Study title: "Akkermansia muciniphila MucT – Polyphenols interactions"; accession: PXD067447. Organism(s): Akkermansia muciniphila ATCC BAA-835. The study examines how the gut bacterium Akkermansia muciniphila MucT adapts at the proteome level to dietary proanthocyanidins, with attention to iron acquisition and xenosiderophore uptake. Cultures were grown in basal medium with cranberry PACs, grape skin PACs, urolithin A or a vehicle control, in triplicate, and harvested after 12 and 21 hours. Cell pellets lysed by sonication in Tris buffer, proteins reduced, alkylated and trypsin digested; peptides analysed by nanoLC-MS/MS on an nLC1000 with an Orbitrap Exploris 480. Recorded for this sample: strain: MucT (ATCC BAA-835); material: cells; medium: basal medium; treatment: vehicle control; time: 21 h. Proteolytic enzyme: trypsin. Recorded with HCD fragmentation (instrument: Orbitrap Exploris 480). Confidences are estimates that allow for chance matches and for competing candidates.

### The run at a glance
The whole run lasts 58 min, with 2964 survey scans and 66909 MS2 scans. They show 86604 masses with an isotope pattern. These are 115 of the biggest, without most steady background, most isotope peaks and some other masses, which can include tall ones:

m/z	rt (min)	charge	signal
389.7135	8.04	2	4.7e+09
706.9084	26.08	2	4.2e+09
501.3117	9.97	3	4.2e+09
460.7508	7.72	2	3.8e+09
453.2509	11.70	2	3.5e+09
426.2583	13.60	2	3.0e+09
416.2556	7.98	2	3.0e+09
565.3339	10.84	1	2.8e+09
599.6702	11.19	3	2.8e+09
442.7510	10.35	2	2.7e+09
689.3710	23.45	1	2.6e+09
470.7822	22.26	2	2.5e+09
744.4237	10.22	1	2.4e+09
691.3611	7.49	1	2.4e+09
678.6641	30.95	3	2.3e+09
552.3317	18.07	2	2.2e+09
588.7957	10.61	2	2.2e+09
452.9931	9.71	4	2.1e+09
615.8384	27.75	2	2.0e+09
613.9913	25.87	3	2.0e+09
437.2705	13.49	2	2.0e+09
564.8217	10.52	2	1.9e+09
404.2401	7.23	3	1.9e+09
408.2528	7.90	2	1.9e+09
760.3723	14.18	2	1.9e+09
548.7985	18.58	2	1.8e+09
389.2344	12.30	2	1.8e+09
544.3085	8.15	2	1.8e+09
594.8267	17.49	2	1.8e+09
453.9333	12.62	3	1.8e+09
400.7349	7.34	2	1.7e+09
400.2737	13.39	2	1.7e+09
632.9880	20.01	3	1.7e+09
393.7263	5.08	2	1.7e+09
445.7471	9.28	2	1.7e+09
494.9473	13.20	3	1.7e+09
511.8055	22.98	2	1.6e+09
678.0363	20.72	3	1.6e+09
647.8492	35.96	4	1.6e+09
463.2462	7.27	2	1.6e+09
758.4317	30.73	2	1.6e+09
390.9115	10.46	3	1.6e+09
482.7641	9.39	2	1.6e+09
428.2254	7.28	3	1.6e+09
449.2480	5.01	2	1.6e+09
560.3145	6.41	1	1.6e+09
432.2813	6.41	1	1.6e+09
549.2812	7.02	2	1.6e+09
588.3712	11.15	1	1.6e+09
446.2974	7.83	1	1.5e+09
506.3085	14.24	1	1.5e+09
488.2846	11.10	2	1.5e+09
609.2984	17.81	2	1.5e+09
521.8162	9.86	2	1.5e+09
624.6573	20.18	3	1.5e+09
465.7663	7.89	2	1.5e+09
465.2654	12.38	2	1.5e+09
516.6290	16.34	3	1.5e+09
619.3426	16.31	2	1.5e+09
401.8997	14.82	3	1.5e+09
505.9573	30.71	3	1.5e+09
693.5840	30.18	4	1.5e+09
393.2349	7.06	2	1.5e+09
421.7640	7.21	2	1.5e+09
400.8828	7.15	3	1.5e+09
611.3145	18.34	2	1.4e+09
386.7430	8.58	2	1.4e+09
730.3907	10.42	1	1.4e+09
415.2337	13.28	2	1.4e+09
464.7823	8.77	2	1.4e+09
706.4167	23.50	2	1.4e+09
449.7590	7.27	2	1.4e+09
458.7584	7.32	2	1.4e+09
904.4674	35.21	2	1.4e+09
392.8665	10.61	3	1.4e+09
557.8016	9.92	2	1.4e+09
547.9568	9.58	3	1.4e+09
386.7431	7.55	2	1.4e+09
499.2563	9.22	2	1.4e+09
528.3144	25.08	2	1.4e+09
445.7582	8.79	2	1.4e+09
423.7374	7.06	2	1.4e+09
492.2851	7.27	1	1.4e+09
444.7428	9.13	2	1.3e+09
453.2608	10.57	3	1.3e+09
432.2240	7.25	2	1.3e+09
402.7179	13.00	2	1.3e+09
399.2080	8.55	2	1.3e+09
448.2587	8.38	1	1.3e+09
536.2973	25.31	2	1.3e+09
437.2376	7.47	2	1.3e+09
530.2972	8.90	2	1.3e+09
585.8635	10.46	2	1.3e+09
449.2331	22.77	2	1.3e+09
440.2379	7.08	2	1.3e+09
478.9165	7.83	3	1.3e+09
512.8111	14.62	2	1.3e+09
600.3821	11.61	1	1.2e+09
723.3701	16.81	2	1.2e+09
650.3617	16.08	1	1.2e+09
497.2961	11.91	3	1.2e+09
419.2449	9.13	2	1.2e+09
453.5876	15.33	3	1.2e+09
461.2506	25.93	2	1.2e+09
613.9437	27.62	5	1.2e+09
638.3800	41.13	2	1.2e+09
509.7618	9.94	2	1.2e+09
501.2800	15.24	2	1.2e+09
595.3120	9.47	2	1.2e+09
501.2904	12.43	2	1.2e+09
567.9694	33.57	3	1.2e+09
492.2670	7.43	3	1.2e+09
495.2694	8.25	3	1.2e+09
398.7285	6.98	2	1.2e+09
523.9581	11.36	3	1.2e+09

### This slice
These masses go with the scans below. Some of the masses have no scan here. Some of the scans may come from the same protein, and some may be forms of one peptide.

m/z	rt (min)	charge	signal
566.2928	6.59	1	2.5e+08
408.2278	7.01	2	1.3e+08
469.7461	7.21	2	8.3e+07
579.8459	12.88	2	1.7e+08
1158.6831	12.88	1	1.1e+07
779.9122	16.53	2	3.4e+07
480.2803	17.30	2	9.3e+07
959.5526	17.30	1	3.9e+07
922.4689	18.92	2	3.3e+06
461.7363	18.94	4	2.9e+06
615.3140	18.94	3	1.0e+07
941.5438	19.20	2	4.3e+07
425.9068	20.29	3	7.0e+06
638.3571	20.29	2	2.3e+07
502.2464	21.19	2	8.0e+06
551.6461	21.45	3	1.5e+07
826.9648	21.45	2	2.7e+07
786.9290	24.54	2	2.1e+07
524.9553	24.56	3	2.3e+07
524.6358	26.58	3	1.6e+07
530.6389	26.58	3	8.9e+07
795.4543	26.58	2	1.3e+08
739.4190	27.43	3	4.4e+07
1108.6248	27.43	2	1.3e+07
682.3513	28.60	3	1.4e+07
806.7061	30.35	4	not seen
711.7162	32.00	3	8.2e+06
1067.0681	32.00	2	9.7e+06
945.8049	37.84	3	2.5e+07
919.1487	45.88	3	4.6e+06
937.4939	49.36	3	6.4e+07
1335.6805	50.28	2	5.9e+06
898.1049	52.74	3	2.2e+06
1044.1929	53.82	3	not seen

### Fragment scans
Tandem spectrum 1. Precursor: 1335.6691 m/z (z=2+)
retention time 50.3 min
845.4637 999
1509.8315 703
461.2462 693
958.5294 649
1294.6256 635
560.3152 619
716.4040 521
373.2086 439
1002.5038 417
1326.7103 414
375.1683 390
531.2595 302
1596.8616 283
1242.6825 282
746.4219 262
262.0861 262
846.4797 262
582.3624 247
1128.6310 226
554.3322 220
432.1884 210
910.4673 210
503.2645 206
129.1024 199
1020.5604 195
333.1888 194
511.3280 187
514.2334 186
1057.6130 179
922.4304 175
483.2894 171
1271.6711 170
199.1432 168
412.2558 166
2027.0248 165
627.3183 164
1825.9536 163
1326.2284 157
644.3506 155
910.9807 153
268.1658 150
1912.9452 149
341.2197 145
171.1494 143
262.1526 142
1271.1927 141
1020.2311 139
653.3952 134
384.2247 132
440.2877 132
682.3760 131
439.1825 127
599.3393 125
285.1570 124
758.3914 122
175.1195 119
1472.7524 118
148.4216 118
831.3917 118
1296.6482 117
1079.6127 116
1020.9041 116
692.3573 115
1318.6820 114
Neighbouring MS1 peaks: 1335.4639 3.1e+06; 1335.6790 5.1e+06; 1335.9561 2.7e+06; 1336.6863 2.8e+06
Explained peaks:
y1 175.1195
y2 262.1526
y3 333.1888
y5 461.2462
y6 560.3152
y8 716.4040
y9 845.4637
y10 958.5294
y11 1057.6130
y12 1128.6310
y13 1242.6825
y16 1509.8315
y17 1596.8616
y20 1825.9536
y21 1912.9452
y22 2027.0248
b2 262.0861
b3 375.1683
b4 432.1884
b5 531.2595
b6 644.3506
b7 758.3914
y16-H2O++ 746.4219
b5-NH3 514.2334
b6-NH3 627.3183
a5 503.2645
VV-CO internal 171.1494
VV internal 199.1432
PGL internal 268.1658
NIG internal 285.1570
NIGV internal 384.2247
Sequence: M[Oxidation]NIGVLNSGGDSPGLNAVIEGVVGAASR - 0.90
Protein: ATP-dependent 6-phosphofructokinase (pfkA, B2UL30)

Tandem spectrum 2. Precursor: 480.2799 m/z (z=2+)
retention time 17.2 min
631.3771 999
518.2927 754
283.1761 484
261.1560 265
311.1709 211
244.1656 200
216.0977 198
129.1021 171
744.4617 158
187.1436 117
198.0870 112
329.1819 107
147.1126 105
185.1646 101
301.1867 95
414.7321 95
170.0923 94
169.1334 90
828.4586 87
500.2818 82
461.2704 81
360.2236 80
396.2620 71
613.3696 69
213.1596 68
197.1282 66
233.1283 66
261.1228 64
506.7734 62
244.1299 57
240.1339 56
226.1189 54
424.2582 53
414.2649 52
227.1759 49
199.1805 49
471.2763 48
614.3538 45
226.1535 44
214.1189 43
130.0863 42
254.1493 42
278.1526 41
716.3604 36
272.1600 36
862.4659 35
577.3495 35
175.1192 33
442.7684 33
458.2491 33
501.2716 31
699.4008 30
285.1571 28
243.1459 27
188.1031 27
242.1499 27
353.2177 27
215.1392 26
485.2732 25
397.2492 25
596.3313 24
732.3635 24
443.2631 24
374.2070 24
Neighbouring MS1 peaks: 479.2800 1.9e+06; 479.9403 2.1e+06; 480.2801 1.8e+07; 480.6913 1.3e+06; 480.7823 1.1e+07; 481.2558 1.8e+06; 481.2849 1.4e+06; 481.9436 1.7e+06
Explained peaks:
y1 147.1126
y2 261.1560
y3 360.2236
y4 461.2704
y5 518.2927
y6 631.3771
y7 744.4617
b3 216.0977
b4 329.1819
b8 699.4008
y1-H2O 129.1021
y1-NH3 130.0863
y2-H2O 243.1459
y2-NH3 244.1299
y4-H2O 443.2631
y5-H2O 500.2818
y5-NH3 501.2716
y6-H2O 613.3696
y6-NH3 614.3538
b3-H2O 198.0870
b4-H2O 311.1709
b5-H2O 424.2582
a3 188.1031
a4 301.1867
precursor-H2O++ 471.2763
TI-CO internal 187.1436
TI-H2O internal 197.1282
IL-CO internal 199.1805
VN internal 214.1189
TI internal 215.1392
IL internal 227.1759
GTI-H2O internal 254.1493
GTI internal 272.1600
Sequence: GGTILGTVNK - 0.99
Protein: ATP-dependent 6-phosphofructokinase (pfkA, B2UL30)

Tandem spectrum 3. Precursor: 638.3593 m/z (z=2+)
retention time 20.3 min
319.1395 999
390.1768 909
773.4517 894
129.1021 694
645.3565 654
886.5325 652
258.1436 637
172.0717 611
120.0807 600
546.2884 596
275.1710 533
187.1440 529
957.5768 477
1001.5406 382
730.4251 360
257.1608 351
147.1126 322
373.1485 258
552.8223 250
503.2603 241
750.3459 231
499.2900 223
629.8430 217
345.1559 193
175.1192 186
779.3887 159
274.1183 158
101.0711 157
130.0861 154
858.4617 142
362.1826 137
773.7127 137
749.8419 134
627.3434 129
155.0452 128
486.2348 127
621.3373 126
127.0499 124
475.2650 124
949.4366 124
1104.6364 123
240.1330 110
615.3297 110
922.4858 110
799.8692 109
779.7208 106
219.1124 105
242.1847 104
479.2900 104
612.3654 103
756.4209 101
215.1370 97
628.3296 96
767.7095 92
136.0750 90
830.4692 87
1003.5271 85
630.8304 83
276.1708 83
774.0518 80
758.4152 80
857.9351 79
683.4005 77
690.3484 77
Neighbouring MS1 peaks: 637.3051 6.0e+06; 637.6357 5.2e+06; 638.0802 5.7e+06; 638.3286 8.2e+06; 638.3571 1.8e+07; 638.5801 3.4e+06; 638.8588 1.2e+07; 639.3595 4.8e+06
Explained peaks:
y1 147.1126
y2 275.1710
y5 546.2884
y6 645.3565
y7 773.4517
y8 886.5325
y9 957.5768
y9++ 479.2900
y10 1104.6364
y10++ 552.8223
b2 172.0717
b3 319.1395
b4 390.1768
b5 503.2603
b7 730.4251
b10 1001.5406
y1-H2O 129.1021
y1-NH3 130.0861
y2-H2O 257.1608
y2-NH3 258.1436
y6-H2O 627.3434
y6-NH3 628.3296
y7-NH3 756.4209
b2-NH3 155.0452
b4-NH3 373.1485
b5-NH3 486.2348
a4 362.1826
a5 475.2650
precursor-NH3++ 629.8430
FA internal 219.1124
IK internal 242.1847
imm. Q 101.0711
imm. F 120.0807
Sequence: GNFAIKVGVDQK - 0.99
Protein: ATP-dependent 6-phosphofructokinase (pfkA, B2UL30)

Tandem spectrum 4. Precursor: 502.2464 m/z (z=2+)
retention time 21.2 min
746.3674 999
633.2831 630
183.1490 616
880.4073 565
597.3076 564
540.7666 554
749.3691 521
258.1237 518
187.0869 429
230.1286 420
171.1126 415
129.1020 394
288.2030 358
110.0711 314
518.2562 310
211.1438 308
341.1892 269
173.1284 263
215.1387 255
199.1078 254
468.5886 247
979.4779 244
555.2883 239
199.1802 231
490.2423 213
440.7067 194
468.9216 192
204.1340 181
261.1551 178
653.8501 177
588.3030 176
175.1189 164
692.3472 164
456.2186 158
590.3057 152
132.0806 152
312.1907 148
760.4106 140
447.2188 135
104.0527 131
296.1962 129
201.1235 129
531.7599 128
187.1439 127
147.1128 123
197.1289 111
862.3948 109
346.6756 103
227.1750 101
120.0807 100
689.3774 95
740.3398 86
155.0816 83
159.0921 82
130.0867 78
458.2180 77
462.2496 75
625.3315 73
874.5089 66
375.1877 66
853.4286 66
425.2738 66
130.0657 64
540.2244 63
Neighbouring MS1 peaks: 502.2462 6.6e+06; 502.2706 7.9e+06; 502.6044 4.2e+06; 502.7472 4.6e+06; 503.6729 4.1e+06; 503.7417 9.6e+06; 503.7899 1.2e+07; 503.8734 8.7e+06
Explained peaks:
y1 147.1128
y2 204.1340
y3 261.1551
y5 447.2188
y6 518.2562
y7 633.2831
y8 746.3674
b2 258.1237
y1-H2O 129.1020
y1-NH3 130.0867
y9-NH3++ 458.2180
a2 230.1286
imm. W 159.0921
Sequence: AWLDAGEGGK - 0.99
Protein: Tetratricopeptide TPR_2 repeat protein (Amuc_1716, B2UMH8)
Another precursor seems to contribute: TPIITVMGHVDHGK, charge 3, m/z 502.27; its peaks: b2 199.1078, b3 312.1907, b4 425.2738, y4 456.2186, y5 555.2883, y6 692.3472, y7 749.3691, y8 880.4073, y9 979.4779

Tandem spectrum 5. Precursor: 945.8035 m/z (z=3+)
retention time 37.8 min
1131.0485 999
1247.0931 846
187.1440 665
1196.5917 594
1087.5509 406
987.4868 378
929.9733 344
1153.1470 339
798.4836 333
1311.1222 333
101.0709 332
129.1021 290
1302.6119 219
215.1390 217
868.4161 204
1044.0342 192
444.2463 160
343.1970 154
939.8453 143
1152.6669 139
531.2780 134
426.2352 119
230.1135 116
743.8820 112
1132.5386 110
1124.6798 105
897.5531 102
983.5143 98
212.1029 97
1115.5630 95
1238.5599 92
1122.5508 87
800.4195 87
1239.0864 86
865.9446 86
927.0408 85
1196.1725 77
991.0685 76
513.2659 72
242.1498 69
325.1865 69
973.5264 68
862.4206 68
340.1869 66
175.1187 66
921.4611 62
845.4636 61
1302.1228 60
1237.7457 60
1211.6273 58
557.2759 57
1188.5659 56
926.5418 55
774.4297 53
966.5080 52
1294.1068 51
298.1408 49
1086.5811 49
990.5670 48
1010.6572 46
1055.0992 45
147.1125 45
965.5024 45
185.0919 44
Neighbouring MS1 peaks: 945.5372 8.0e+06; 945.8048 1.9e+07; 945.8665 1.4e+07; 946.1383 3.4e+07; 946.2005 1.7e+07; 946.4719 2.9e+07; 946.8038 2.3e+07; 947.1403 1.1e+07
Explained peaks:
y1 175.1187
y6 774.4297
y7 845.4636
y8 973.5264
y12++ 743.8820
y13++ 800.4195
y14++ 865.9446
y15++ 929.9733
y16++ 987.4868
y17++ 1044.0342
y18++ 1087.5509
y19++ 1131.0485
y20++ 1196.5917
y21++ 1247.0931
y22++ 1311.1222
b2 215.1390
b3 343.1970
b4 444.2463
b8 862.4206
y15-NH3++ 921.4611
y19-NH3++ 1122.5508
y22-H2O++ 1302.1228
y22-NH3++ 1302.6119
b3-H2O 325.1865
b4-H2O 426.2352
b5-H2O 557.2759
a2 187.1440
QT-H2O internal 212.1029
QT internal 230.1135
LQ internal 242.1498
imm. Q 101.0709
Sequence: TLQTMSSIDQMLNRNEQANMLLQR - 0.99
Protein: Tetratricopeptide TPR_2 repeat protein (Amuc_1716, B2UMH8)
Another precursor seems to contribute: ESVKSPVQGAPLEFQLNLVPVRDALK, charge 3, m/z 945.54; its peaks: y1 147.1125, b5 531.2780, y7 798.4836, y8 897.5531, b10 983.5143, y10 1124.6798

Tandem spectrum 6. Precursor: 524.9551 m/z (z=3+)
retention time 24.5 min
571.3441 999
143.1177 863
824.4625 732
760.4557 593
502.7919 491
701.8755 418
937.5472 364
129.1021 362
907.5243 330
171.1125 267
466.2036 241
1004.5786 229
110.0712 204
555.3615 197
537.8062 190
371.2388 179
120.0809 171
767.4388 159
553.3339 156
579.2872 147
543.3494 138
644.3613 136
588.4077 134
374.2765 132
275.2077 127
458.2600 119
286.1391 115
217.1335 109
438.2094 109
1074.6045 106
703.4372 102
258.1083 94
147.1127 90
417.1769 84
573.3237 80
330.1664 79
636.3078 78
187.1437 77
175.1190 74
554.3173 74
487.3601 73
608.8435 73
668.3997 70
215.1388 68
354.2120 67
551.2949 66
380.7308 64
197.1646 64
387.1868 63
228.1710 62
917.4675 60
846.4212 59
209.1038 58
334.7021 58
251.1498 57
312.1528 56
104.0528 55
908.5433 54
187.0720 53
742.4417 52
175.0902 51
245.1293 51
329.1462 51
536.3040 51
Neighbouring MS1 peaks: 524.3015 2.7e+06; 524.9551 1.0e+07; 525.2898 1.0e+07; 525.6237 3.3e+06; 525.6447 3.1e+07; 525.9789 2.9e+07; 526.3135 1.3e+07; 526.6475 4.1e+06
Explained peaks:
y1 175.1190
y3 371.2388
y5 555.3615
y7 767.4388
y8 824.4625
y9 937.5472
y10 1074.6045
y10++ 537.8062
y11++ 573.3237
y12++ 608.8435
y13++ 644.3613
y14++ 701.8755
b2 171.1125
b3 286.1391
b7 636.3078
y3-NH3 354.2120
a2 143.1177
DAA internal 258.1083
DAAA internal 329.1462
imm. H 110.0712
Sequence: AVDAAAHLGPDALPVR - 0.99
Protein: Tetratricopeptide TPR_2 repeat protein (Amuc_1716, B2UMH8)
Another precursor seems to contribute: KIESLPFGDTIVKK, charge 3, m/z 525.65; its peaks: y1 147.1127, y2 275.2077, y3 374.2765, b4 458.2600, y4 487.3601, b5 571.3441, y5 588.4077, b6 668.3997, y6 703.4372, y7 760.4557, y8 907.5243, y9 1004.5786

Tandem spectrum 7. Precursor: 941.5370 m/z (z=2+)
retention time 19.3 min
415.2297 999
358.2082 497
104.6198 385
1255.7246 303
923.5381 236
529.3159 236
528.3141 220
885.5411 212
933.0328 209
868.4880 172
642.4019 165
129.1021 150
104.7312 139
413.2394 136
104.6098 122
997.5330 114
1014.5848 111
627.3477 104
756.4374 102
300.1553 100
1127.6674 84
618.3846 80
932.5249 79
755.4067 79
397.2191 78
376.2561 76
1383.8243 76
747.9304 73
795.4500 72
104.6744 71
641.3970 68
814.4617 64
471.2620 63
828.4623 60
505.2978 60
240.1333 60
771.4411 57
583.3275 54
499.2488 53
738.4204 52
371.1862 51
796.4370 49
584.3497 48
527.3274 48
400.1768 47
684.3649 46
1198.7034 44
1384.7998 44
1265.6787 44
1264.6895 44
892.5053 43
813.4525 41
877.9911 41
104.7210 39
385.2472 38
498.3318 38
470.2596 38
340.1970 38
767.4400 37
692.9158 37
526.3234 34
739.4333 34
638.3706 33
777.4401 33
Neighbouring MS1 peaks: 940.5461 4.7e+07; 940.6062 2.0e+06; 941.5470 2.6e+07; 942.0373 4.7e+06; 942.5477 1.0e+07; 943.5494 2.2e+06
Explained peaks:
y3 376.2561
y4 505.2978
y5 618.3846
y8 885.5411
y9 1014.5848
y10 1127.6674
y11 1198.7034
y12 1255.7246
y13 1383.8243
y14++ 756.4374
b5 499.2488
b6 627.3477
b7 684.3649
b8 755.4067
b9 868.4880
b10 997.5330
b13 1264.6895
y14-NH3++ 747.9304
a2 129.1021
precursor-H2O++ 932.5249
precursor-NH3++ 933.0328
AVLE internal 413.2394
Sequence: VGVDQKGAIEPAVLEKTK - 0.99
Protein: ATP-dependent 6-phosphofructokinase (pfkA, B2UL30)

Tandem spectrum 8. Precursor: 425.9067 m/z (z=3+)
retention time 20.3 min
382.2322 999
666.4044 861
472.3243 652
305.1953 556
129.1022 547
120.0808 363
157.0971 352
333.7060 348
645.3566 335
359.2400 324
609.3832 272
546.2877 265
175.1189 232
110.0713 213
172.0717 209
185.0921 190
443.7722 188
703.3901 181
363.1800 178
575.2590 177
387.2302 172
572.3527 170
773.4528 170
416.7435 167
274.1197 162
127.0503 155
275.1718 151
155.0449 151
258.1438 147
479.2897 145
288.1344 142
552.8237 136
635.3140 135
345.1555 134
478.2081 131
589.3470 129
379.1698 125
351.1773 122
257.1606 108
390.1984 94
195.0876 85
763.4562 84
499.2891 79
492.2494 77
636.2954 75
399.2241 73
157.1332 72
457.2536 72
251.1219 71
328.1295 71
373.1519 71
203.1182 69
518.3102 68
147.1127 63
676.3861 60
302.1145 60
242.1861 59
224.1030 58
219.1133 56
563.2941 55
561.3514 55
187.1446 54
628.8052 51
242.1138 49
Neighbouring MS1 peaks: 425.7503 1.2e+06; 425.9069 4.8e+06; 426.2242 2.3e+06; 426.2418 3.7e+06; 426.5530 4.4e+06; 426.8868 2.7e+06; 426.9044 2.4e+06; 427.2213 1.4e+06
The same neutral mass as scan 3, in a different charge state and at about the same time. The peaks in common include scan 3's b2, y1, y2, y5, y6, y7, y9++ and y10++.
Explained peaks:
y1 147.1127
y2 275.1718
y3 390.1984
y5 546.2877
y6 645.3566
y7 773.4528
y7++ 387.2302
y8++ 443.7722
y9++ 479.2897
y10++ 552.8237
b2 172.0717
y1-H2O 129.1022
y2-H2O 257.1606
y2-NH3 258.1438
b2-NH3 155.0449
b3-NH3 302.1145
b4-NH3 373.1519
imm. F 120.0808
Sequence: GNFAIKVGVDQK - 0.99
Protein: ATP-dependent 6-phosphofructokinase (pfkA, B2UL30)
Another precursor seems to contribute: FRLTANPDMGR, charge 3, m/z 426.55; its peaks: y1 175.1189, y3 363.1800, y4 478.2081, b4 518.3102, y5 575.2590, b5 589.3470, b6 703.3901

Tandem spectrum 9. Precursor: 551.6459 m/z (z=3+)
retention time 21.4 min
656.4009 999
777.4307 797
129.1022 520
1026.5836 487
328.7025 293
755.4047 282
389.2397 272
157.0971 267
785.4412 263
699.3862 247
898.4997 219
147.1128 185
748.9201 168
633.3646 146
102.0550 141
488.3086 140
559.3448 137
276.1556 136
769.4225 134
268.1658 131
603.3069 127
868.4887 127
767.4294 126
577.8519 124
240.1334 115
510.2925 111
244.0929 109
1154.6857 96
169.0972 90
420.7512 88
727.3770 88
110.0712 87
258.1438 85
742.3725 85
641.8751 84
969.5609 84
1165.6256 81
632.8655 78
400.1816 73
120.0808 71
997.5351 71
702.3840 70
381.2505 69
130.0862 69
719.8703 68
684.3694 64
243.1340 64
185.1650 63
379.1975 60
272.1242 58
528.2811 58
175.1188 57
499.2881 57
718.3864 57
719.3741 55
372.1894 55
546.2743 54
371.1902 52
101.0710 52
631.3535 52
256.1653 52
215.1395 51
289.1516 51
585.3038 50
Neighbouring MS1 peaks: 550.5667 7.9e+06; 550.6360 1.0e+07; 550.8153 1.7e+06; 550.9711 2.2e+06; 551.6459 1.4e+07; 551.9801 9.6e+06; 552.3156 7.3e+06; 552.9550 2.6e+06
Compared with scan 7, the neutral mass is about 229.14 Da lighter. The peaks in common include scan 7's b7, b8, b9 and b10. Moved by the same mass: that scan's y3 to 147.1128 (y1 here), y4 to 276.1556 (y2 here), y5 to 389.2397 (y3 here), y8 to 656.4009 (y6 here), y9 to 785.4412 (y7 here).
Explained peaks:
y1 147.1128
y2 276.1556
y3 389.2397
y4 488.3086
y5 559.3448
y6 656.4009
y6++ 328.7025
y7 785.4412
y9 969.5609
y10 1026.5836
y11 1154.6857
y12++ 641.8751
y13++ 699.3862
y14++ 748.9201
y15++ 777.4307
b2 157.0971
b3 256.1653
b4 371.1902
b7 684.3694
b8 755.4047
b9 868.4887
b10 997.5351
b12 1165.6256
y1-NH3 130.0862
y2-H2O 258.1438
y7-H2O 767.4294
y12-H2O++ 632.8655
y12-NH3++ 633.3646
a2 129.1022
PA internal 169.0972
IE-CO internal 215.1395
IE internal 243.1340
DQ internal 244.0929
PAV internal 268.1658
GVD internal 272.1242
DQK internal 372.1894
PAVL internal 381.2505
GVDQ internal 400.1816
PAVLE internal 510.2925
imm. Q 101.0710
imm. E 102.0550
Sequence: VGVDQKGAIEPAVLEK - 0.99
Protein: ATP-dependent 6-phosphofructokinase (pfkA, B2UL30)

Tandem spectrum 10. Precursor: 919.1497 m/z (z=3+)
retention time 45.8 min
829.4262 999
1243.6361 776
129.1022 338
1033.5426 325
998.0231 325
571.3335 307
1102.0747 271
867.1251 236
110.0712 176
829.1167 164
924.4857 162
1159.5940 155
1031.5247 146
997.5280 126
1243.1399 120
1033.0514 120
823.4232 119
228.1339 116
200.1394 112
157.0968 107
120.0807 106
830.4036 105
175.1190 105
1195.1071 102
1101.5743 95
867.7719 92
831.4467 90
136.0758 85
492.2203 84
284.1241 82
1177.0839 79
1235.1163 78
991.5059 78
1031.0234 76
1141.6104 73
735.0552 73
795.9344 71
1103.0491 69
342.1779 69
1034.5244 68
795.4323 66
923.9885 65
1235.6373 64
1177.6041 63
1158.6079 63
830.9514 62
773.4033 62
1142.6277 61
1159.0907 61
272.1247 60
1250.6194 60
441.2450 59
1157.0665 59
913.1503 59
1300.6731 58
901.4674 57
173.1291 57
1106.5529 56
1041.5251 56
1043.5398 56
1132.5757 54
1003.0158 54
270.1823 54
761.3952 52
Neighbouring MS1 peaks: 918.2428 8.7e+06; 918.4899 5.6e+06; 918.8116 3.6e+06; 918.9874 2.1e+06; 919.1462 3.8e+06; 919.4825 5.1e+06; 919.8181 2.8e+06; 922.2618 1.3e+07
Explained peaks:
y1 175.1190
y9++ 571.3335
y13++ 795.4323
y14++ 830.9514
y15++ 923.9885
y16++ 997.5280
y17++ 1033.0514
y18++ 1101.5743
y19++ 1159.0907
y21++ 1243.1399
b2 157.0968
b3 270.1823
b8 761.3952
a2 129.1022
precursor-NH3+++ 913.1503
PAD internal 284.1241
PADHA internal 492.2203
imm. H 110.0712
imm. F 120.0807
imm. Y 136.0758
y13++ isotope 795.9344
y14++ isotope 831.4467
y15++ isotope 924.4857
y16++ isotope 998.0231
y18++ isotope 1102.0747
y19++ isotope 1159.5940
y21++ isotope 1243.6361
Sequence: GVLPADHAFWAGLYDQRGWVNILR isolated at M+1 - 0.90
Protein: Tetratricopeptide TPR_2 repeat protein (Amuc_1716, B2UMH8)

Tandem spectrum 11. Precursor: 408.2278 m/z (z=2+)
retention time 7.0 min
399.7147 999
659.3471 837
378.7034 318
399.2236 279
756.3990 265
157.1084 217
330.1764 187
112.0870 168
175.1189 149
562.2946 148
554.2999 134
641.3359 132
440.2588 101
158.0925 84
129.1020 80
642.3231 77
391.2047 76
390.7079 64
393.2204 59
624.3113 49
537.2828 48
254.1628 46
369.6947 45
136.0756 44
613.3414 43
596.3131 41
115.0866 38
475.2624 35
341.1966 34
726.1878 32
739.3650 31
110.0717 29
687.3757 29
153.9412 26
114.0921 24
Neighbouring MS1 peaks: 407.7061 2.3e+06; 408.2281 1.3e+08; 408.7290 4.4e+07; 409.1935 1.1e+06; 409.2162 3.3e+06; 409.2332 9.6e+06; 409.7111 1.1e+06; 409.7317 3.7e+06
Explained peaks:
y1 175.1189
y4 475.2624
y5 562.2946
y6 659.3471
y6++ 330.1764
b2 254.1628
b3 341.1966
b4 440.2588
b5 554.2999
b6 641.3359
y1-H2O 157.1084
y1-NH3 158.0925
y6-NH3 642.3231
b5-NH3 537.2828
b6-NH3 624.3113
a6 613.3414
precursor-H2O++ 399.2236
precursor-NH3++ 399.7147
imm. R-NH3 112.0870
Sequence: RPSVNSR - 0.99
Protein: Tetratricopeptide TPR_2 repeat protein (Amuc_1716, B2UMH8)

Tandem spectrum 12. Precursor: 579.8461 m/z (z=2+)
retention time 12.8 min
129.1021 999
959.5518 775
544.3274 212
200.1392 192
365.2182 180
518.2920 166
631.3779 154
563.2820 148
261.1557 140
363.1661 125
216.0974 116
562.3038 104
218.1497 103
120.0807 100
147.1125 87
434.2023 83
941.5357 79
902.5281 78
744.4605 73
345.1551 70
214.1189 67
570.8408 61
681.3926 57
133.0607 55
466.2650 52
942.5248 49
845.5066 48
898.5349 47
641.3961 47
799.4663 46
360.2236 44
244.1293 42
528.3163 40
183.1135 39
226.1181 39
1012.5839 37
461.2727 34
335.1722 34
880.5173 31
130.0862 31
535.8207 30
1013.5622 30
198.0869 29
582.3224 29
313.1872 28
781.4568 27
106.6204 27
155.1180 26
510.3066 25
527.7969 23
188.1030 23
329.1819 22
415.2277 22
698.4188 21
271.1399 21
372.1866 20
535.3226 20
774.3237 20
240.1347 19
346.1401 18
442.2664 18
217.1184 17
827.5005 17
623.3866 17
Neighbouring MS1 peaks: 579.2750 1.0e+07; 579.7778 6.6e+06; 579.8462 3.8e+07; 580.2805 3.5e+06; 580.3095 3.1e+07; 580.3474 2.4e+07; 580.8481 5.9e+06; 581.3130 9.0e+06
Compared with scan 2, this peptide measures about 199.13 Da heavier. Shared peaks include that scan's y1, y2, y3, y4, y5, y6 and y7. Shifted by that mass: scan 2's b3 to 415.2277 (b5 here), b4 to 528.3163 (b6 here), b8 to 898.5349 (b10 here).
Explained peaks:
y1 147.1125
y2 261.1557
y3 360.2236
y4 461.2727
y5 518.2920
y6 631.3779
y7 744.4605
y8 845.5066
y9 902.5281
y10 959.5518
y11++ 544.3274
b2 200.1392
b5 415.2277
b6 528.3163
b7 641.3961
b8 698.4188
b9 799.4663
b10 898.5349
b11 1012.5839
y1-H2O 129.1021
y1-NH3 130.0862
y2-NH3 244.1293
y8-H2O 827.5005
y10-H2O 941.5357
y10-NH3 942.5248
y11-H2O++ 535.3226
b2-NH3 183.1135
b3-NH3 240.1347
b6-H2O 510.3066
b7-H2O 623.3866
b8-NH3 681.3926
b9-H2O 781.4568
b10-H2O 880.5173
precursor-H2O++ 570.8408
GGT-H2O internal 198.0869
VN internal 214.1189
GGT internal 216.0974
GGTI internal 329.1819
GTVN internal 372.1866
Sequence: AKGGTILGTVNK - 0.99
Protein: ATP-dependent 6-phosphofructokinase (pfkA, B2UL30)

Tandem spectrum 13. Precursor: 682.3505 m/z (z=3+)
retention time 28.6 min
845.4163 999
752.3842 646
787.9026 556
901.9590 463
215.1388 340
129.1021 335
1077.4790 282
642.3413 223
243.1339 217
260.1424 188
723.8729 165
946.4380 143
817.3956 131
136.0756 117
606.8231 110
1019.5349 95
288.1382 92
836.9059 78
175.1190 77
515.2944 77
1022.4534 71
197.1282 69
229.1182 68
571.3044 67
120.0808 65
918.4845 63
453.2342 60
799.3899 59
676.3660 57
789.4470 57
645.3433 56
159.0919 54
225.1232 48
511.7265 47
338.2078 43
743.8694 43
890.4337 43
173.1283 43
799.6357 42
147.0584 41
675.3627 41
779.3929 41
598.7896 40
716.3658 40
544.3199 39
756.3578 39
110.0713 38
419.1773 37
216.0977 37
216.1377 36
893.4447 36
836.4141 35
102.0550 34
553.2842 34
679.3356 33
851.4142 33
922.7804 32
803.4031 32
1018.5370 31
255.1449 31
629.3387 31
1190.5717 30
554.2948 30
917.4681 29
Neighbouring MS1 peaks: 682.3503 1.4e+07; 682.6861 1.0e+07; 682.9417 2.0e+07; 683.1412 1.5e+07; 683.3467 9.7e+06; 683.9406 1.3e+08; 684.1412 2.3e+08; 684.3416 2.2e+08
Explained peaks:
y1 175.1190
y9++ 571.3044
y10++ 606.8231
y11++ 642.3413
y12++ 723.8729
y13++ 752.3842
y14++ 787.9026
y15++ 845.4163
y16++ 901.9590
b2 243.1339
y2-NH3 255.1449
y13-NH3++ 743.8694
y14-NH3++ 779.3929
y15-H2O++ 836.4141
y15-NH3++ 836.9059
y16-NH3++ 893.4447
b2-H2O 225.1232
b3-H2O 338.2078
b4-H2O 453.2342
a1 102.0550
a2 215.1388
ID internal 229.1182
imm. H 110.0713
imm. Y 136.0756
imm. W 159.0919
Sequence: ELIDAGYAAGHYRVWAPR - 0.99
Protein: Tetratricopeptide TPR_2 repeat protein (Amuc_1716, B2UMH8)

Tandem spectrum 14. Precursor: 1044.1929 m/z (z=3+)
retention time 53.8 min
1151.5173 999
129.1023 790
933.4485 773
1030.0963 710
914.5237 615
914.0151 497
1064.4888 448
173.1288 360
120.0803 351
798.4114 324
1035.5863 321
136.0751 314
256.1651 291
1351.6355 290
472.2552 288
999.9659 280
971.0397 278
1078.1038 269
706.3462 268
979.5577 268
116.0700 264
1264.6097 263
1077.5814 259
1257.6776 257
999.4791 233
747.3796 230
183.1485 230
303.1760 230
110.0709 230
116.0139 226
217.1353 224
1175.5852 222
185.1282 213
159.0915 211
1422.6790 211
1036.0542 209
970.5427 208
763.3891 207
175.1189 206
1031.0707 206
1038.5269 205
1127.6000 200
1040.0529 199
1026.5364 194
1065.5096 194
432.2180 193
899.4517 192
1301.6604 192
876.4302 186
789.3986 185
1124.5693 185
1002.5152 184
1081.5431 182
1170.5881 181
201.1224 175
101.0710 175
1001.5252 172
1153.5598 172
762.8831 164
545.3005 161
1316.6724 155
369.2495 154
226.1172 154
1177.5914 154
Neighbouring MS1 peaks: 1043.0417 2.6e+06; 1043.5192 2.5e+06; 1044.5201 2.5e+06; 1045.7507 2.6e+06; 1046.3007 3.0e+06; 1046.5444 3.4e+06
Explained peaks:
y1 175.1189
y3 303.1760
y4 432.2180
y5 545.3005
y7 747.3796
y8 876.4302
y9 933.4485
y10 1064.4888
y11 1151.5173
y12 1264.6097
y13 1351.6355
y14 1422.6790
b2 185.1282
b3 256.1651
b4 369.2495
b5 472.2552
b14++ 706.3462
b15++ 762.8831
b16++ 798.4114
b16-H2O++ 789.3986
precursor-NH3+++ 1038.5269
imm. Q 101.0710
b15++ isotope 763.3891
Sequence: ALALCPQPDKTTGDLALASISMGEAMLEAGR - 0.99
Protein: Tetratricopeptide TPR_2 repeat protein (Amuc_1716, B2UMH8)

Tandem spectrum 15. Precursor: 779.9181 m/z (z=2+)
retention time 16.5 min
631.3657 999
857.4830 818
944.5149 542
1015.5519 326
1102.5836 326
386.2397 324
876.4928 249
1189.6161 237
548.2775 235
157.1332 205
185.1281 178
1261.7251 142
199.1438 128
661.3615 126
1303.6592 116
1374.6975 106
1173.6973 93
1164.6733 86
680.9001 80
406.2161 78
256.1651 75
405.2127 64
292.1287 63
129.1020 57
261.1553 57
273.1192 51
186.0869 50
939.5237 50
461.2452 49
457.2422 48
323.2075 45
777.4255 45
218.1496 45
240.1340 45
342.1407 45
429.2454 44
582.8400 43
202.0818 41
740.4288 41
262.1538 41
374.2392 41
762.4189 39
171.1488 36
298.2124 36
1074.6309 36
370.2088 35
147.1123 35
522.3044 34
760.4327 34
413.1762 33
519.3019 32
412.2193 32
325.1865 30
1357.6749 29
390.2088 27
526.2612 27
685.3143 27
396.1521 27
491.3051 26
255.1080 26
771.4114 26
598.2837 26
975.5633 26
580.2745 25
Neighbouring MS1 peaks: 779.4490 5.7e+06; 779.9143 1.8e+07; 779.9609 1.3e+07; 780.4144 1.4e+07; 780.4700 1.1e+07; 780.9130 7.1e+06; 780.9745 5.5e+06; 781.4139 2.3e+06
Explained peaks:
y2 262.1538
y3 390.2088
y4 461.2452
y5 548.2775
y6 661.3615
y7 760.4327
y8 857.4830
y8++ 429.2454
y9 944.5149
y10 1015.5519
y11 1102.5836
y12 1189.6161
y13 1303.6592
y14 1374.6975
b2 185.1281
b3 256.1651
b4 370.2088
b5 457.2422
y14-NH3 1357.6749
b6-H2O 526.2612
b7-NH3 598.2837
b8-NH3 685.3143
a2 157.1332
AN internal 186.0869
NS internal 202.0818
ANS-H2O internal 255.1080
ANS internal 273.1192
Sequence: AIANSSASPVISAQSR - 0.90
Protein: Tetratricopeptide TPR_2 repeat protein (Amuc_1716, B2UMH8)
Another precursor seems to contribute: VVVPPKGAAPSAVPAAK, charge 2, m/z 779.97; its peaks: y1 147.1123, b2 199.1438, y2 218.1496, b3 298.2124, y4 386.2397, y8 740.4288, y11 939.5237, b12 1074.6309, y13 1164.6733, b13 1173.6973, y14 1261.7251

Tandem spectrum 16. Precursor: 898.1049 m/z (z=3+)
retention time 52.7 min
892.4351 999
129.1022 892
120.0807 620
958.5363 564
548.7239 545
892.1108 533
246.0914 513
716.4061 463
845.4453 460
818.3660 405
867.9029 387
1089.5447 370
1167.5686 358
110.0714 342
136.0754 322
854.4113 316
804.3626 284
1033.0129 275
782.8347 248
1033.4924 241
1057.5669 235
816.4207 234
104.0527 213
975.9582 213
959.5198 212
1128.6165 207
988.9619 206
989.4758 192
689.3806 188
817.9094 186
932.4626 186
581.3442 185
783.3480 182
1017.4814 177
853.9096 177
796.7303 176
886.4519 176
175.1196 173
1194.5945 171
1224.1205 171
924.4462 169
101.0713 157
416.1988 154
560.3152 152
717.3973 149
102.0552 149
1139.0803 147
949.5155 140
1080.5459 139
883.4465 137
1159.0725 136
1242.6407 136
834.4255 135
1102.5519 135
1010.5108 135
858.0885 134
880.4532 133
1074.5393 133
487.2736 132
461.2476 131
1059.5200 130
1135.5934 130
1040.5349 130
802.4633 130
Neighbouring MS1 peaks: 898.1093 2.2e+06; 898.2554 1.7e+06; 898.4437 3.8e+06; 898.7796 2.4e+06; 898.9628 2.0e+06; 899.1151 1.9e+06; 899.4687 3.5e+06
Compared with scan 1, the neutral mass is about 21.97 Da heavier. The peaks in common include scan 1's y1, y5, y6, y8, y9, y10 and y12.
Explained peaks:
y1 175.1196
y5 461.2476
y6 560.3152
y8 716.4061
y9 845.4453
y10 958.5363
y12 1128.6165
y20++ 932.4626
y21++ 975.9582
y23++ 1089.5447
y24++ 1139.0803
y25++ 1167.5686
y26++ 1224.1205
b2 246.0914
b4 416.1988
b9 886.4519
y25-NH3++ 1159.0725
precursor-H2O+++ 892.1108
precursor-NH3+++ 892.4351
imm. E 102.0552
imm. M 104.0527
Sequence: MNIGVLNSGGDSPGLNAVIEGVVGAASR with a calcium ion in place of two protons (+37.947 Da); the site is not settled - 0.90
Protein: ATP-dependent 6-phosphofructokinase (pfkA, B2UL30)

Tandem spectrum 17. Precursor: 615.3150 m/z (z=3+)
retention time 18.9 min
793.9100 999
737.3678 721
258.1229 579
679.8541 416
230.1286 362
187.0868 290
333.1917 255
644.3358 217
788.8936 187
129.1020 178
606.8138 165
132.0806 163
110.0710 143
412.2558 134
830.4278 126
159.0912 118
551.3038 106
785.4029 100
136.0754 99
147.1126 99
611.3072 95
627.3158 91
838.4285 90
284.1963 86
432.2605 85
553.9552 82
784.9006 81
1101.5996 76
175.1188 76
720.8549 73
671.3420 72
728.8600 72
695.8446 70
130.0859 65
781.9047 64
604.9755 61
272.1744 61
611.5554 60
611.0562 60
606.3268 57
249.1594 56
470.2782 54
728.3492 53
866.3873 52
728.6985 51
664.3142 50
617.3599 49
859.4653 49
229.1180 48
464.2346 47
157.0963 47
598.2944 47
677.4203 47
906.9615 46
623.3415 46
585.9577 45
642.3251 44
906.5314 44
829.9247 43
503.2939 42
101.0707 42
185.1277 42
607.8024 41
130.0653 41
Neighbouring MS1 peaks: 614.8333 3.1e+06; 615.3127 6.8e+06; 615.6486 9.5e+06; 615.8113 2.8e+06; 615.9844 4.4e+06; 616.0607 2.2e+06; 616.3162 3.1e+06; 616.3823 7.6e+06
Compared with scan 4, this peptide measures about 840.44 Da heavier. Shared peaks include that scan's b2 and y1. Moved by the same mass: that scan's y3 to 1101.5996 (y10 here).
Explained peaks:
y1 147.1126
y7 859.4653
y10 1101.5996
y10++ 551.3038
y12++ 644.3358
y13++ 679.8541
y14++ 737.3678
y15++ 793.9100
b2 258.1229
b12++ 606.8138
b14++ 728.3492
b15++ 784.9006
y1-H2O 129.1020
y1-NH3 130.0859
y14-NH3++ 728.8600
y15-NH3++ 785.4029
b12-NH3++ 598.2944
a2 230.1286
LD internal 229.1180
imm. W 159.0912
Sequence: AWLDAGEGGKARENLEK - 0.99
Protein: Tetratricopeptide TPR_2 repeat protein (Amuc_1716, B2UMH8)

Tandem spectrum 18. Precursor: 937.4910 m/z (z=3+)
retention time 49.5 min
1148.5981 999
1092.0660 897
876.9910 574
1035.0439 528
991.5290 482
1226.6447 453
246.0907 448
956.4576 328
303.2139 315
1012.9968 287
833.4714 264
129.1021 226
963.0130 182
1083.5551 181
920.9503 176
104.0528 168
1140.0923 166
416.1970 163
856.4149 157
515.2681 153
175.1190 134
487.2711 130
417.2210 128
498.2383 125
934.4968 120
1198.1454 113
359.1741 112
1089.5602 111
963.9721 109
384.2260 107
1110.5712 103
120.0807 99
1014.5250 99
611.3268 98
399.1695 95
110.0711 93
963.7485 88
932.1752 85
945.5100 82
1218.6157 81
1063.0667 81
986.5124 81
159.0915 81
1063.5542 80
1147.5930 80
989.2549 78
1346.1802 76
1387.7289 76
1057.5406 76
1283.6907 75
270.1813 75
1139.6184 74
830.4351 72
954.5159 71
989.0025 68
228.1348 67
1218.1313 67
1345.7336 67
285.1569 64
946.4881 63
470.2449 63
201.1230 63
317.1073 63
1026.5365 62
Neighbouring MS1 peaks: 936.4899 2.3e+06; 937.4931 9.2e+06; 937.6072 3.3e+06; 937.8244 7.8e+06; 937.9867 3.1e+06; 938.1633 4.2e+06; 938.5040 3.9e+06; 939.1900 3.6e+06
Against scan 16, this peptide measures about 118.16 Da heavier. Recurring here: that scan's b2, b4 and y1. Shifted by that mass, divided by the ion's charge: that scan's y20++ to 991.5290 (y21++ here), y21++ to 1035.0439 (y22++ here), y23++ to 1148.5981 (y24++ here), y24++ to 1198.1454 (y25++ here), y25++ to 1226.6447 (y26++ here).
Explained peaks:
y1 175.1190
y17++ 833.4714
y18++ 876.9910
y19++ 934.4968
y20++ 963.0130
y21++ 991.5290
y22++ 1035.0439
y23++ 1092.0660
y24++ 1148.5981
y25++ 1198.1454
y26++ 1226.6447
b2 246.0907
b3 359.1741
b4 416.1970
b5 515.2681
y20-NH3++ 954.5159
y22-NH3++ 1026.5365
y23-NH3++ 1083.5551
y24-H2O++ 1139.6184
y24-NH3++ 1140.0923
y26-NH3++ 1218.1313
b4-NH3 399.1695
b5-NH3 498.2383
b6-NH3 611.3268
a5 487.2711
NI internal 228.1348
IGV internal 270.1813
NIG internal 285.1569
SGGD internal 317.1073
NIGV internal 384.2260
imm. M 104.0528
Sequence: MNIGVLNSGGDSPGLNAVIEGVVGAASRR - 0.90
Protein: ATP-dependent 6-phosphofructokinase (pfkA, B2UL30)

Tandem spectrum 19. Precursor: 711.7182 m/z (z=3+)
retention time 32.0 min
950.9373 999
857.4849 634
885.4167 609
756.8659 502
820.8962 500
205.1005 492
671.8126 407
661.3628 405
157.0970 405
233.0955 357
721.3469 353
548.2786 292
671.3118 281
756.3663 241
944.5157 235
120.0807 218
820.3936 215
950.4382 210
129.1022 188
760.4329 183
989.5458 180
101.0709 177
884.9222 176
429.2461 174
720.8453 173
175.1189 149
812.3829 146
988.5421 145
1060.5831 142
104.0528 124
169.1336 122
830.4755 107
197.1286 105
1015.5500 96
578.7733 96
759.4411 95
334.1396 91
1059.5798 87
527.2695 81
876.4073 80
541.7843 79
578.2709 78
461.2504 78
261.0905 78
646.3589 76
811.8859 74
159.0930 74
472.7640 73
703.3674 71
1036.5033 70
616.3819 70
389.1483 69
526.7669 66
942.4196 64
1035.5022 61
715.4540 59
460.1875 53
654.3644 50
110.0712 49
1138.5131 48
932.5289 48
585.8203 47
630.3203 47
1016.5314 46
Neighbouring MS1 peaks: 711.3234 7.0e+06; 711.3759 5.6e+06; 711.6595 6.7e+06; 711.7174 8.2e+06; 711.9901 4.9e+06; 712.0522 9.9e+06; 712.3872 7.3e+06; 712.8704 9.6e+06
Compared with scan 15, this peptide measures about 574.31 Da heavier. The peaks in common include that scan's y4, y5, y6, y7, y8, y8++ and y10. Moved by the same mass: that scan's b2 to 759.4411 (b7 here), b3 to 830.4755 (b8 here), b4 to 944.5157 (b9 here).
Explained peaks:
y1 175.1189
y4 461.2504
y5 548.2786
y6 661.3628
y7 760.4329
y8 857.4849
y8++ 429.2461
y10 1015.5500
b3 334.1396
b6 646.3589
b7 759.4411
b8 830.4755
b9 944.5157
b9++ 472.7640
b13-NH3++ 630.3203
imm. Q 101.0709
imm. F 120.0807
Sequence: ADFLKAIANSSASPVISAQSR - 0.99
Protein: Tetratricopeptide TPR_2 repeat protein (Amuc_1716, B2UMH8)

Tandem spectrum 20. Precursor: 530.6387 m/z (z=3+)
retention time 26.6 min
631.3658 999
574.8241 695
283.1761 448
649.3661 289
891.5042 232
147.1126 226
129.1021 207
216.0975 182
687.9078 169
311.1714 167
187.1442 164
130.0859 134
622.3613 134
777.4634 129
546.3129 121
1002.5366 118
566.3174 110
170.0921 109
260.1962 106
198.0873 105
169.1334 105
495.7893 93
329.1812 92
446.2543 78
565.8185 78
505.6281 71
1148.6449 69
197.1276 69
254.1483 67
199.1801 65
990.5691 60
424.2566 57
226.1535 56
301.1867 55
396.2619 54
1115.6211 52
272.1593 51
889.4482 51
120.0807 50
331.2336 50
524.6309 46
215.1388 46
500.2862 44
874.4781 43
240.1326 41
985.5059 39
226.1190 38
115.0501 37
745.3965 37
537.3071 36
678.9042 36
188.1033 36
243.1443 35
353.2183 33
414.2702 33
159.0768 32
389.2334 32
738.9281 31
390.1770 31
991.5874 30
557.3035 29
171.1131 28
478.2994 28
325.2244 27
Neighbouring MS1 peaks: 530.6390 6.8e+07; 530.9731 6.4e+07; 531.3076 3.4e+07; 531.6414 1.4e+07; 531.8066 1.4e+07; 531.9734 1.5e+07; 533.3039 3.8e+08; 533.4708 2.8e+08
Relative to scan 2, this peptide measures about 630.35 Da heavier. Shared peaks include scan 2's b3, b4 and y1. Shifted by that mass: that scan's y2 to 891.5042 (y8 here), y3 to 990.5691 (y9 here), y5 to 1148.6449 (y11 here).
Explained peaks:
y1 147.1126
y2 260.1962
y3 331.2336
y4 478.2994
y6 649.3661
y7 777.4634
y7++ 389.2334
y8 891.5042
y8++ 446.2543
y9 990.5691
y9++ 495.7893
y10++ 546.3129
y11 1148.6449
y11++ 574.8241
y12++ 631.3658
y13++ 687.9078
b2 115.0501
b3 216.0975
b4 329.1812
y1-H2O 129.1021
y1-NH3 130.0859
y8-NH3 874.4781
y10-H2O++ 537.3071
y11-H2O++ 565.8185
y12-H2O++ 622.3613
y13-H2O++ 678.9042
b3-H2O 198.0873
b4-H2O 311.1714
b5-H2O 424.2566
a3 188.1033
a4 301.1867
precursor-H2O+++ 524.6309
GT internal 159.0768
LG internal 171.1131
TI-CO internal 187.1442
TI-H2O internal 197.1276
TI internal 215.1388
NK internal 243.1443
GTI-H2O internal 254.1483
GTI internal 272.1593
GNFA internal 390.1770
imm. F 120.0807
Sequence: GGTILGTVNKGNFAIK - 0.99
Protein: ATP-dependent 6-phosphofructokinase (pfkA, B2UL30)

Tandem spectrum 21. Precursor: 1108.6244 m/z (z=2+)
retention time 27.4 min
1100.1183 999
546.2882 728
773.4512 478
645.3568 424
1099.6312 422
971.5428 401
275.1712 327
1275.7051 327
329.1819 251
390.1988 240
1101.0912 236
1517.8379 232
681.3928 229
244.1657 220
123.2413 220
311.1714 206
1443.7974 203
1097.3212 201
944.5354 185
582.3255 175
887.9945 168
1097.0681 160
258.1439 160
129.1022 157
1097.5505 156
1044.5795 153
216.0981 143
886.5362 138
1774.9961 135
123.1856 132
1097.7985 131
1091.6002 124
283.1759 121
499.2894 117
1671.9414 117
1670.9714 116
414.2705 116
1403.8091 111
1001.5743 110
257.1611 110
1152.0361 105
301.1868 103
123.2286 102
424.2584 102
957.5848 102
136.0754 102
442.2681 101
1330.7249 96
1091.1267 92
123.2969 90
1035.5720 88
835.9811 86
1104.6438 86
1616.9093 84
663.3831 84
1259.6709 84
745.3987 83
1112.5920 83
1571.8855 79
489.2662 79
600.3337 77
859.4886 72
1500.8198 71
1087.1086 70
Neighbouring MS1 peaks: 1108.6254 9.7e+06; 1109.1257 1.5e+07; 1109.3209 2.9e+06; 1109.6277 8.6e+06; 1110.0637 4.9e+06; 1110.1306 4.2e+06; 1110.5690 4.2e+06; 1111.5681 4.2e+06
Relative to scan 20, the neutral mass is about 626.34 Da heavier. Recurring here: that scan's b3 and b4. Moved by the same mass: that scan's y1 to 773.4512 (y7 here), y2 to 886.5362 (y8 here), y3 to 957.5848 (y9 here), y4 to 1104.6438 (y10 here), y6 to 1275.7051 (y12 here).
Explained peaks:
y2 275.1712
y3 390.1988
y4 489.2662
y5 546.2882
y6 645.3568
y7 773.4512
y8 886.5362
y9 957.5848
y10 1104.6438
y12 1275.7051
y13 1403.8091
y14 1517.8379
y15 1616.9093
y16++ 859.4886
y17 1774.9961
y17++ 887.9945
y18++ 944.5354
b3 216.0981
b4 329.1819
b5 442.2681
b6 499.2894
b7 600.3337
b12 1112.5920
b13 1259.6709
b14 1330.7249
b15 1443.7974
b16 1571.8855
b17 1670.9714
b17++ 835.9811
b20++ 971.5428
b21++ 1035.5720
y1-H2O 129.1022
y2-H2O 257.1611
y2-NH3 258.1439
y14-NH3 1500.8198
b4-H2O 311.1714
b5-H2O 424.2584
b7-H2O 582.3255
b8-H2O 681.3928
a4 301.1868
a5 414.2705
precursor-H2O++ 1099.6312
precursor-NH3++ 1100.1183
Sequence: GGTILGTVNKGNFAIKVGVDQK - 0.99
Protein: ATP-dependent 6-phosphofructokinase (pfkA, B2UL30)

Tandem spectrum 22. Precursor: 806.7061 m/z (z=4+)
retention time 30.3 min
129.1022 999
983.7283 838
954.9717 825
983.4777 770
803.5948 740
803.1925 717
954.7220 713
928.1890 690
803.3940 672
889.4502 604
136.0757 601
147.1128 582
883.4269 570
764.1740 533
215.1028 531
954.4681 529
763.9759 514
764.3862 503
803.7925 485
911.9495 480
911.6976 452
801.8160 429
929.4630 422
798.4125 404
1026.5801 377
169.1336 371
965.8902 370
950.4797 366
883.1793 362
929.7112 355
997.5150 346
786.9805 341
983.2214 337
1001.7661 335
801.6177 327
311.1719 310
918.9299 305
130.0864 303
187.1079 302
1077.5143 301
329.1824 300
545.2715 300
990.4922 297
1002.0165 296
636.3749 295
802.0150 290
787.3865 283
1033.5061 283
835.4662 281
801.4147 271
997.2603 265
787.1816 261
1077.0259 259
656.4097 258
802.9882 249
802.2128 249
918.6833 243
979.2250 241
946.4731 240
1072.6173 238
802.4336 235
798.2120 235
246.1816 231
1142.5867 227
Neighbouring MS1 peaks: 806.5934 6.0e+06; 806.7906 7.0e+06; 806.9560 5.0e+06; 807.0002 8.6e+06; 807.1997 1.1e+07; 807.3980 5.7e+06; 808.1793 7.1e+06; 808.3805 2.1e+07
Against scan 9, the neutral mass is about 1570.88 Da heavier. The peaks in common include scan 9's y1, y6 and y10.
Explained peaks:
y1 147.1128
y6 656.4097
y10 1026.5801
y27+++ 928.1890
y28+++ 965.8902
b4 329.1824
y1-H2O 129.1022
y1-NH3 130.0864
b4-H2O 311.1719
precursor-H2O++++ 802.2128
Sequence: GGTILGTVNKGNFAIKVGVDQKGAIEPAVLEK - 0.60
Protein: ATP-dependent 6-phosphofructokinase (pfkA, B2UL30), if the peptide is right

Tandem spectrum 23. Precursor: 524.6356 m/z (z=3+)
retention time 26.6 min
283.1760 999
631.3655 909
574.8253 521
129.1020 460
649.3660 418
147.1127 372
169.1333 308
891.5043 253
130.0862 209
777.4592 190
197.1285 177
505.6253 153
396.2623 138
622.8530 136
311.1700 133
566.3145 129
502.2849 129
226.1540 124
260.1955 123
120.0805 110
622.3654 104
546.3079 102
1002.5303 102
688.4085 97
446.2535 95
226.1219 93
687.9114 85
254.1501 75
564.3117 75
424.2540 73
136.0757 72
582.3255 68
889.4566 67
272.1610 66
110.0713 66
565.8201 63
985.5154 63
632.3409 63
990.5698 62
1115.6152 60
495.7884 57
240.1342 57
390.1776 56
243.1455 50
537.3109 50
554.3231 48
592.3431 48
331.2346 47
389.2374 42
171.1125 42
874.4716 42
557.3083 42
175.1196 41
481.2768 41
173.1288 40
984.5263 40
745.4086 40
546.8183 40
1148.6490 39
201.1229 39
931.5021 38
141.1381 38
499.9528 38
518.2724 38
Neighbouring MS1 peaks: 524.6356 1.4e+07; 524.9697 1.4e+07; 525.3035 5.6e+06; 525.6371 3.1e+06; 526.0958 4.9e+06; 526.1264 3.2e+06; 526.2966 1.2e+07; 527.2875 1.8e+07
Compared with scan 20, the neutral mass is about 18.01 Da lighter. Shared peaks include scan 20's y8++, y9, y9++, y10++, y11, y11++, y12++ and y13++. Shifted by that mass: that scan's b4 to 311.1700.
Explained peaks:
y1 147.1127
y2 260.1955
y3 331.2346
y5 592.3431
y6 649.3660
y7 777.4592
y7++ 389.2374
y8 891.5043
y8++ 446.2535
y9 990.5698
y9++ 495.7884
y10++ 546.3079
y11 1148.6490
y11++ 574.8253
y12++ 631.3655
y13++ 687.9114
y15+++ 505.6253
b4 311.1700
b5 424.2540
b6 481.2768
b7 582.3255
y1-H2O 129.1020
y1-NH3 130.0862
y6-NH3 632.3409
y8-NH3 874.4716
y10-H2O++ 537.3109
y11-H2O++ 565.8201
y11-NH3++ 566.3145
y12-H2O++ 622.3654
y12-NH3++ 622.8530
b7-H2O 564.3117
a4 283.1760
a5 396.2623
T[Dehydrated]I-CO internal 169.1333
LG internal 171.1125
TV-CO internal 173.1288
T[Dehydrated]I internal 197.1285
TV internal 201.1229
NK internal 243.1455
GT[Dehydrated]I internal 254.1501
LGT internal 272.1610
GNFA internal 390.1776
imm. F 120.0805
y13++ isotope 688.4085
Sequence: GGT[Dehydrated]ILGTVNKGNFAIK - 0.85
Protein: ATP-dependent 6-phosphofructokinase (pfkA, B2UL30)

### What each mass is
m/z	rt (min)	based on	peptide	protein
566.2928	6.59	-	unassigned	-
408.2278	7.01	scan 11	RPSVNSR	Tetratricopeptide TPR_2 repeat protein (B2UMH8)
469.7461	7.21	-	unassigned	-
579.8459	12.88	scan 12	AKGGTILGTVNK	pfkA
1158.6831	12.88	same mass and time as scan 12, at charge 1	AKGGTILGTVNK	pfkA
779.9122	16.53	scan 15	AIANSSASPVISAQSR	Tetratricopeptide TPR_2 repeat protein (B2UMH8)
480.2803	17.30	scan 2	GGTILGTVNK	pfkA
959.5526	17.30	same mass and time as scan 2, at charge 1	GGTILGTVNK	pfkA
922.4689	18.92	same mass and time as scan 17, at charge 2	AWLDAGEGGKARENLEK	Tetratricopeptide TPR_2 repeat protein (B2UMH8)
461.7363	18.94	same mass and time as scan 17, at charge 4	AWLDAGEGGKARENLEK	Tetratricopeptide TPR_2 repeat protein (B2UMH8)
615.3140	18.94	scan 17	AWLDAGEGGKARENLEK	Tetratricopeptide TPR_2 repeat protein (B2UMH8)
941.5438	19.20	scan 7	VGVDQKGAIEPAVLEKTK	pfkA
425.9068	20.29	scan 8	GNFAIKVGVDQK	pfkA
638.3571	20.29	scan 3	GNFAIKVGVDQK	pfkA
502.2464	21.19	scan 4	AWLDAGEGGK	Tetratricopeptide TPR_2 repeat protein (B2UMH8)
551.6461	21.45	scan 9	VGVDQKGAIEPAVLEK	pfkA
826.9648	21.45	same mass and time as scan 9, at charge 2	VGVDQKGAIEPAVLEK	pfkA
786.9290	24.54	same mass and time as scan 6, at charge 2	AVDAAAHLGPDALPVR	Tetratricopeptide TPR_2 repeat protein (B2UMH8)
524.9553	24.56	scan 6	AVDAAAHLGPDALPVR	Tetratricopeptide TPR_2 repeat protein (B2UMH8)
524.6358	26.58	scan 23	GGT[Dehydrated]ILGTVNKGNFAIK	pfkA
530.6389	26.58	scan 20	GGTILGTVNKGNFAIK	pfkA
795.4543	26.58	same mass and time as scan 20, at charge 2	GGTILGTVNKGNFAIK	pfkA
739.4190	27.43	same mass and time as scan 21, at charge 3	GGTILGTVNKGNFAIKVGVDQK	pfkA
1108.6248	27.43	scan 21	GGTILGTVNKGNFAIKVGVDQK	pfkA
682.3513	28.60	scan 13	ELIDAGYAAGHYRVWAPR	Tetratricopeptide TPR_2 repeat protein (B2UMH8)
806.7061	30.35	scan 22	GGTILGTVNKGNFAIKVGVDQKGAIEPAVLEK (uncertain)	pfkA, if the peptide is right
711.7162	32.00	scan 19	ADFLKAIANSSASPVISAQSR	Tetratricopeptide TPR_2 repeat protein (B2UMH8)
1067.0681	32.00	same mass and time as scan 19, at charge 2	ADFLKAIANSSASPVISAQSR	Tetratricopeptide TPR_2 repeat protein (B2UMH8)
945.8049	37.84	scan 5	TLQTMSSIDQMLNRNEQANMLLQR	Tetratricopeptide TPR_2 repeat protein (B2UMH8)
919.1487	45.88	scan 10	GVLPADHAFWAGLYDQRGWVNILR isolated at M+1	Tetratricopeptide TPR_2 repeat protein (B2UMH8)
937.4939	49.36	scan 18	MNIGVLNSGGDSPGLNAVIEGVVGAASRR	pfkA
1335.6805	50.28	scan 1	M[Oxidation]NIGVLNSGGDSPGLNAVIEGVVGAASR	pfkA
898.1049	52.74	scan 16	MNIGVLNSGGDSPGLNAVIEGVVGAASR with a calcium ion in place of two protons (+37.947 Da); the site is not settled	pfkA
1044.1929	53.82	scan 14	ALALCPQPDKTTGDLALASISMGEAMLEAGR	Tetratricopeptide TPR_2 repeat protein (B2UMH8)

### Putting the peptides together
- Scans 1, 2, 3, 7, 8, 9, 12, 16, 18, 20, 21 and 23: 9 peptides of ATP-dependent 6-phosphofructokinase (pfkA, B2UL30). These scans cover residues 1-29 and 65-100 of its 359 residues. Scan 22 may belong here too.
- Scans 4, 5, 6, 10, 11, 13, 14, 15, 17 and 19: 10 peptides of Tetratricopeptide TPR_2 repeat protein (Amuc_1716, B2UMH8). These scans cover residues 125-142, 182-221, 248-278, 336-359, 367-387, 393-409 and 545-551 of its 555 residues.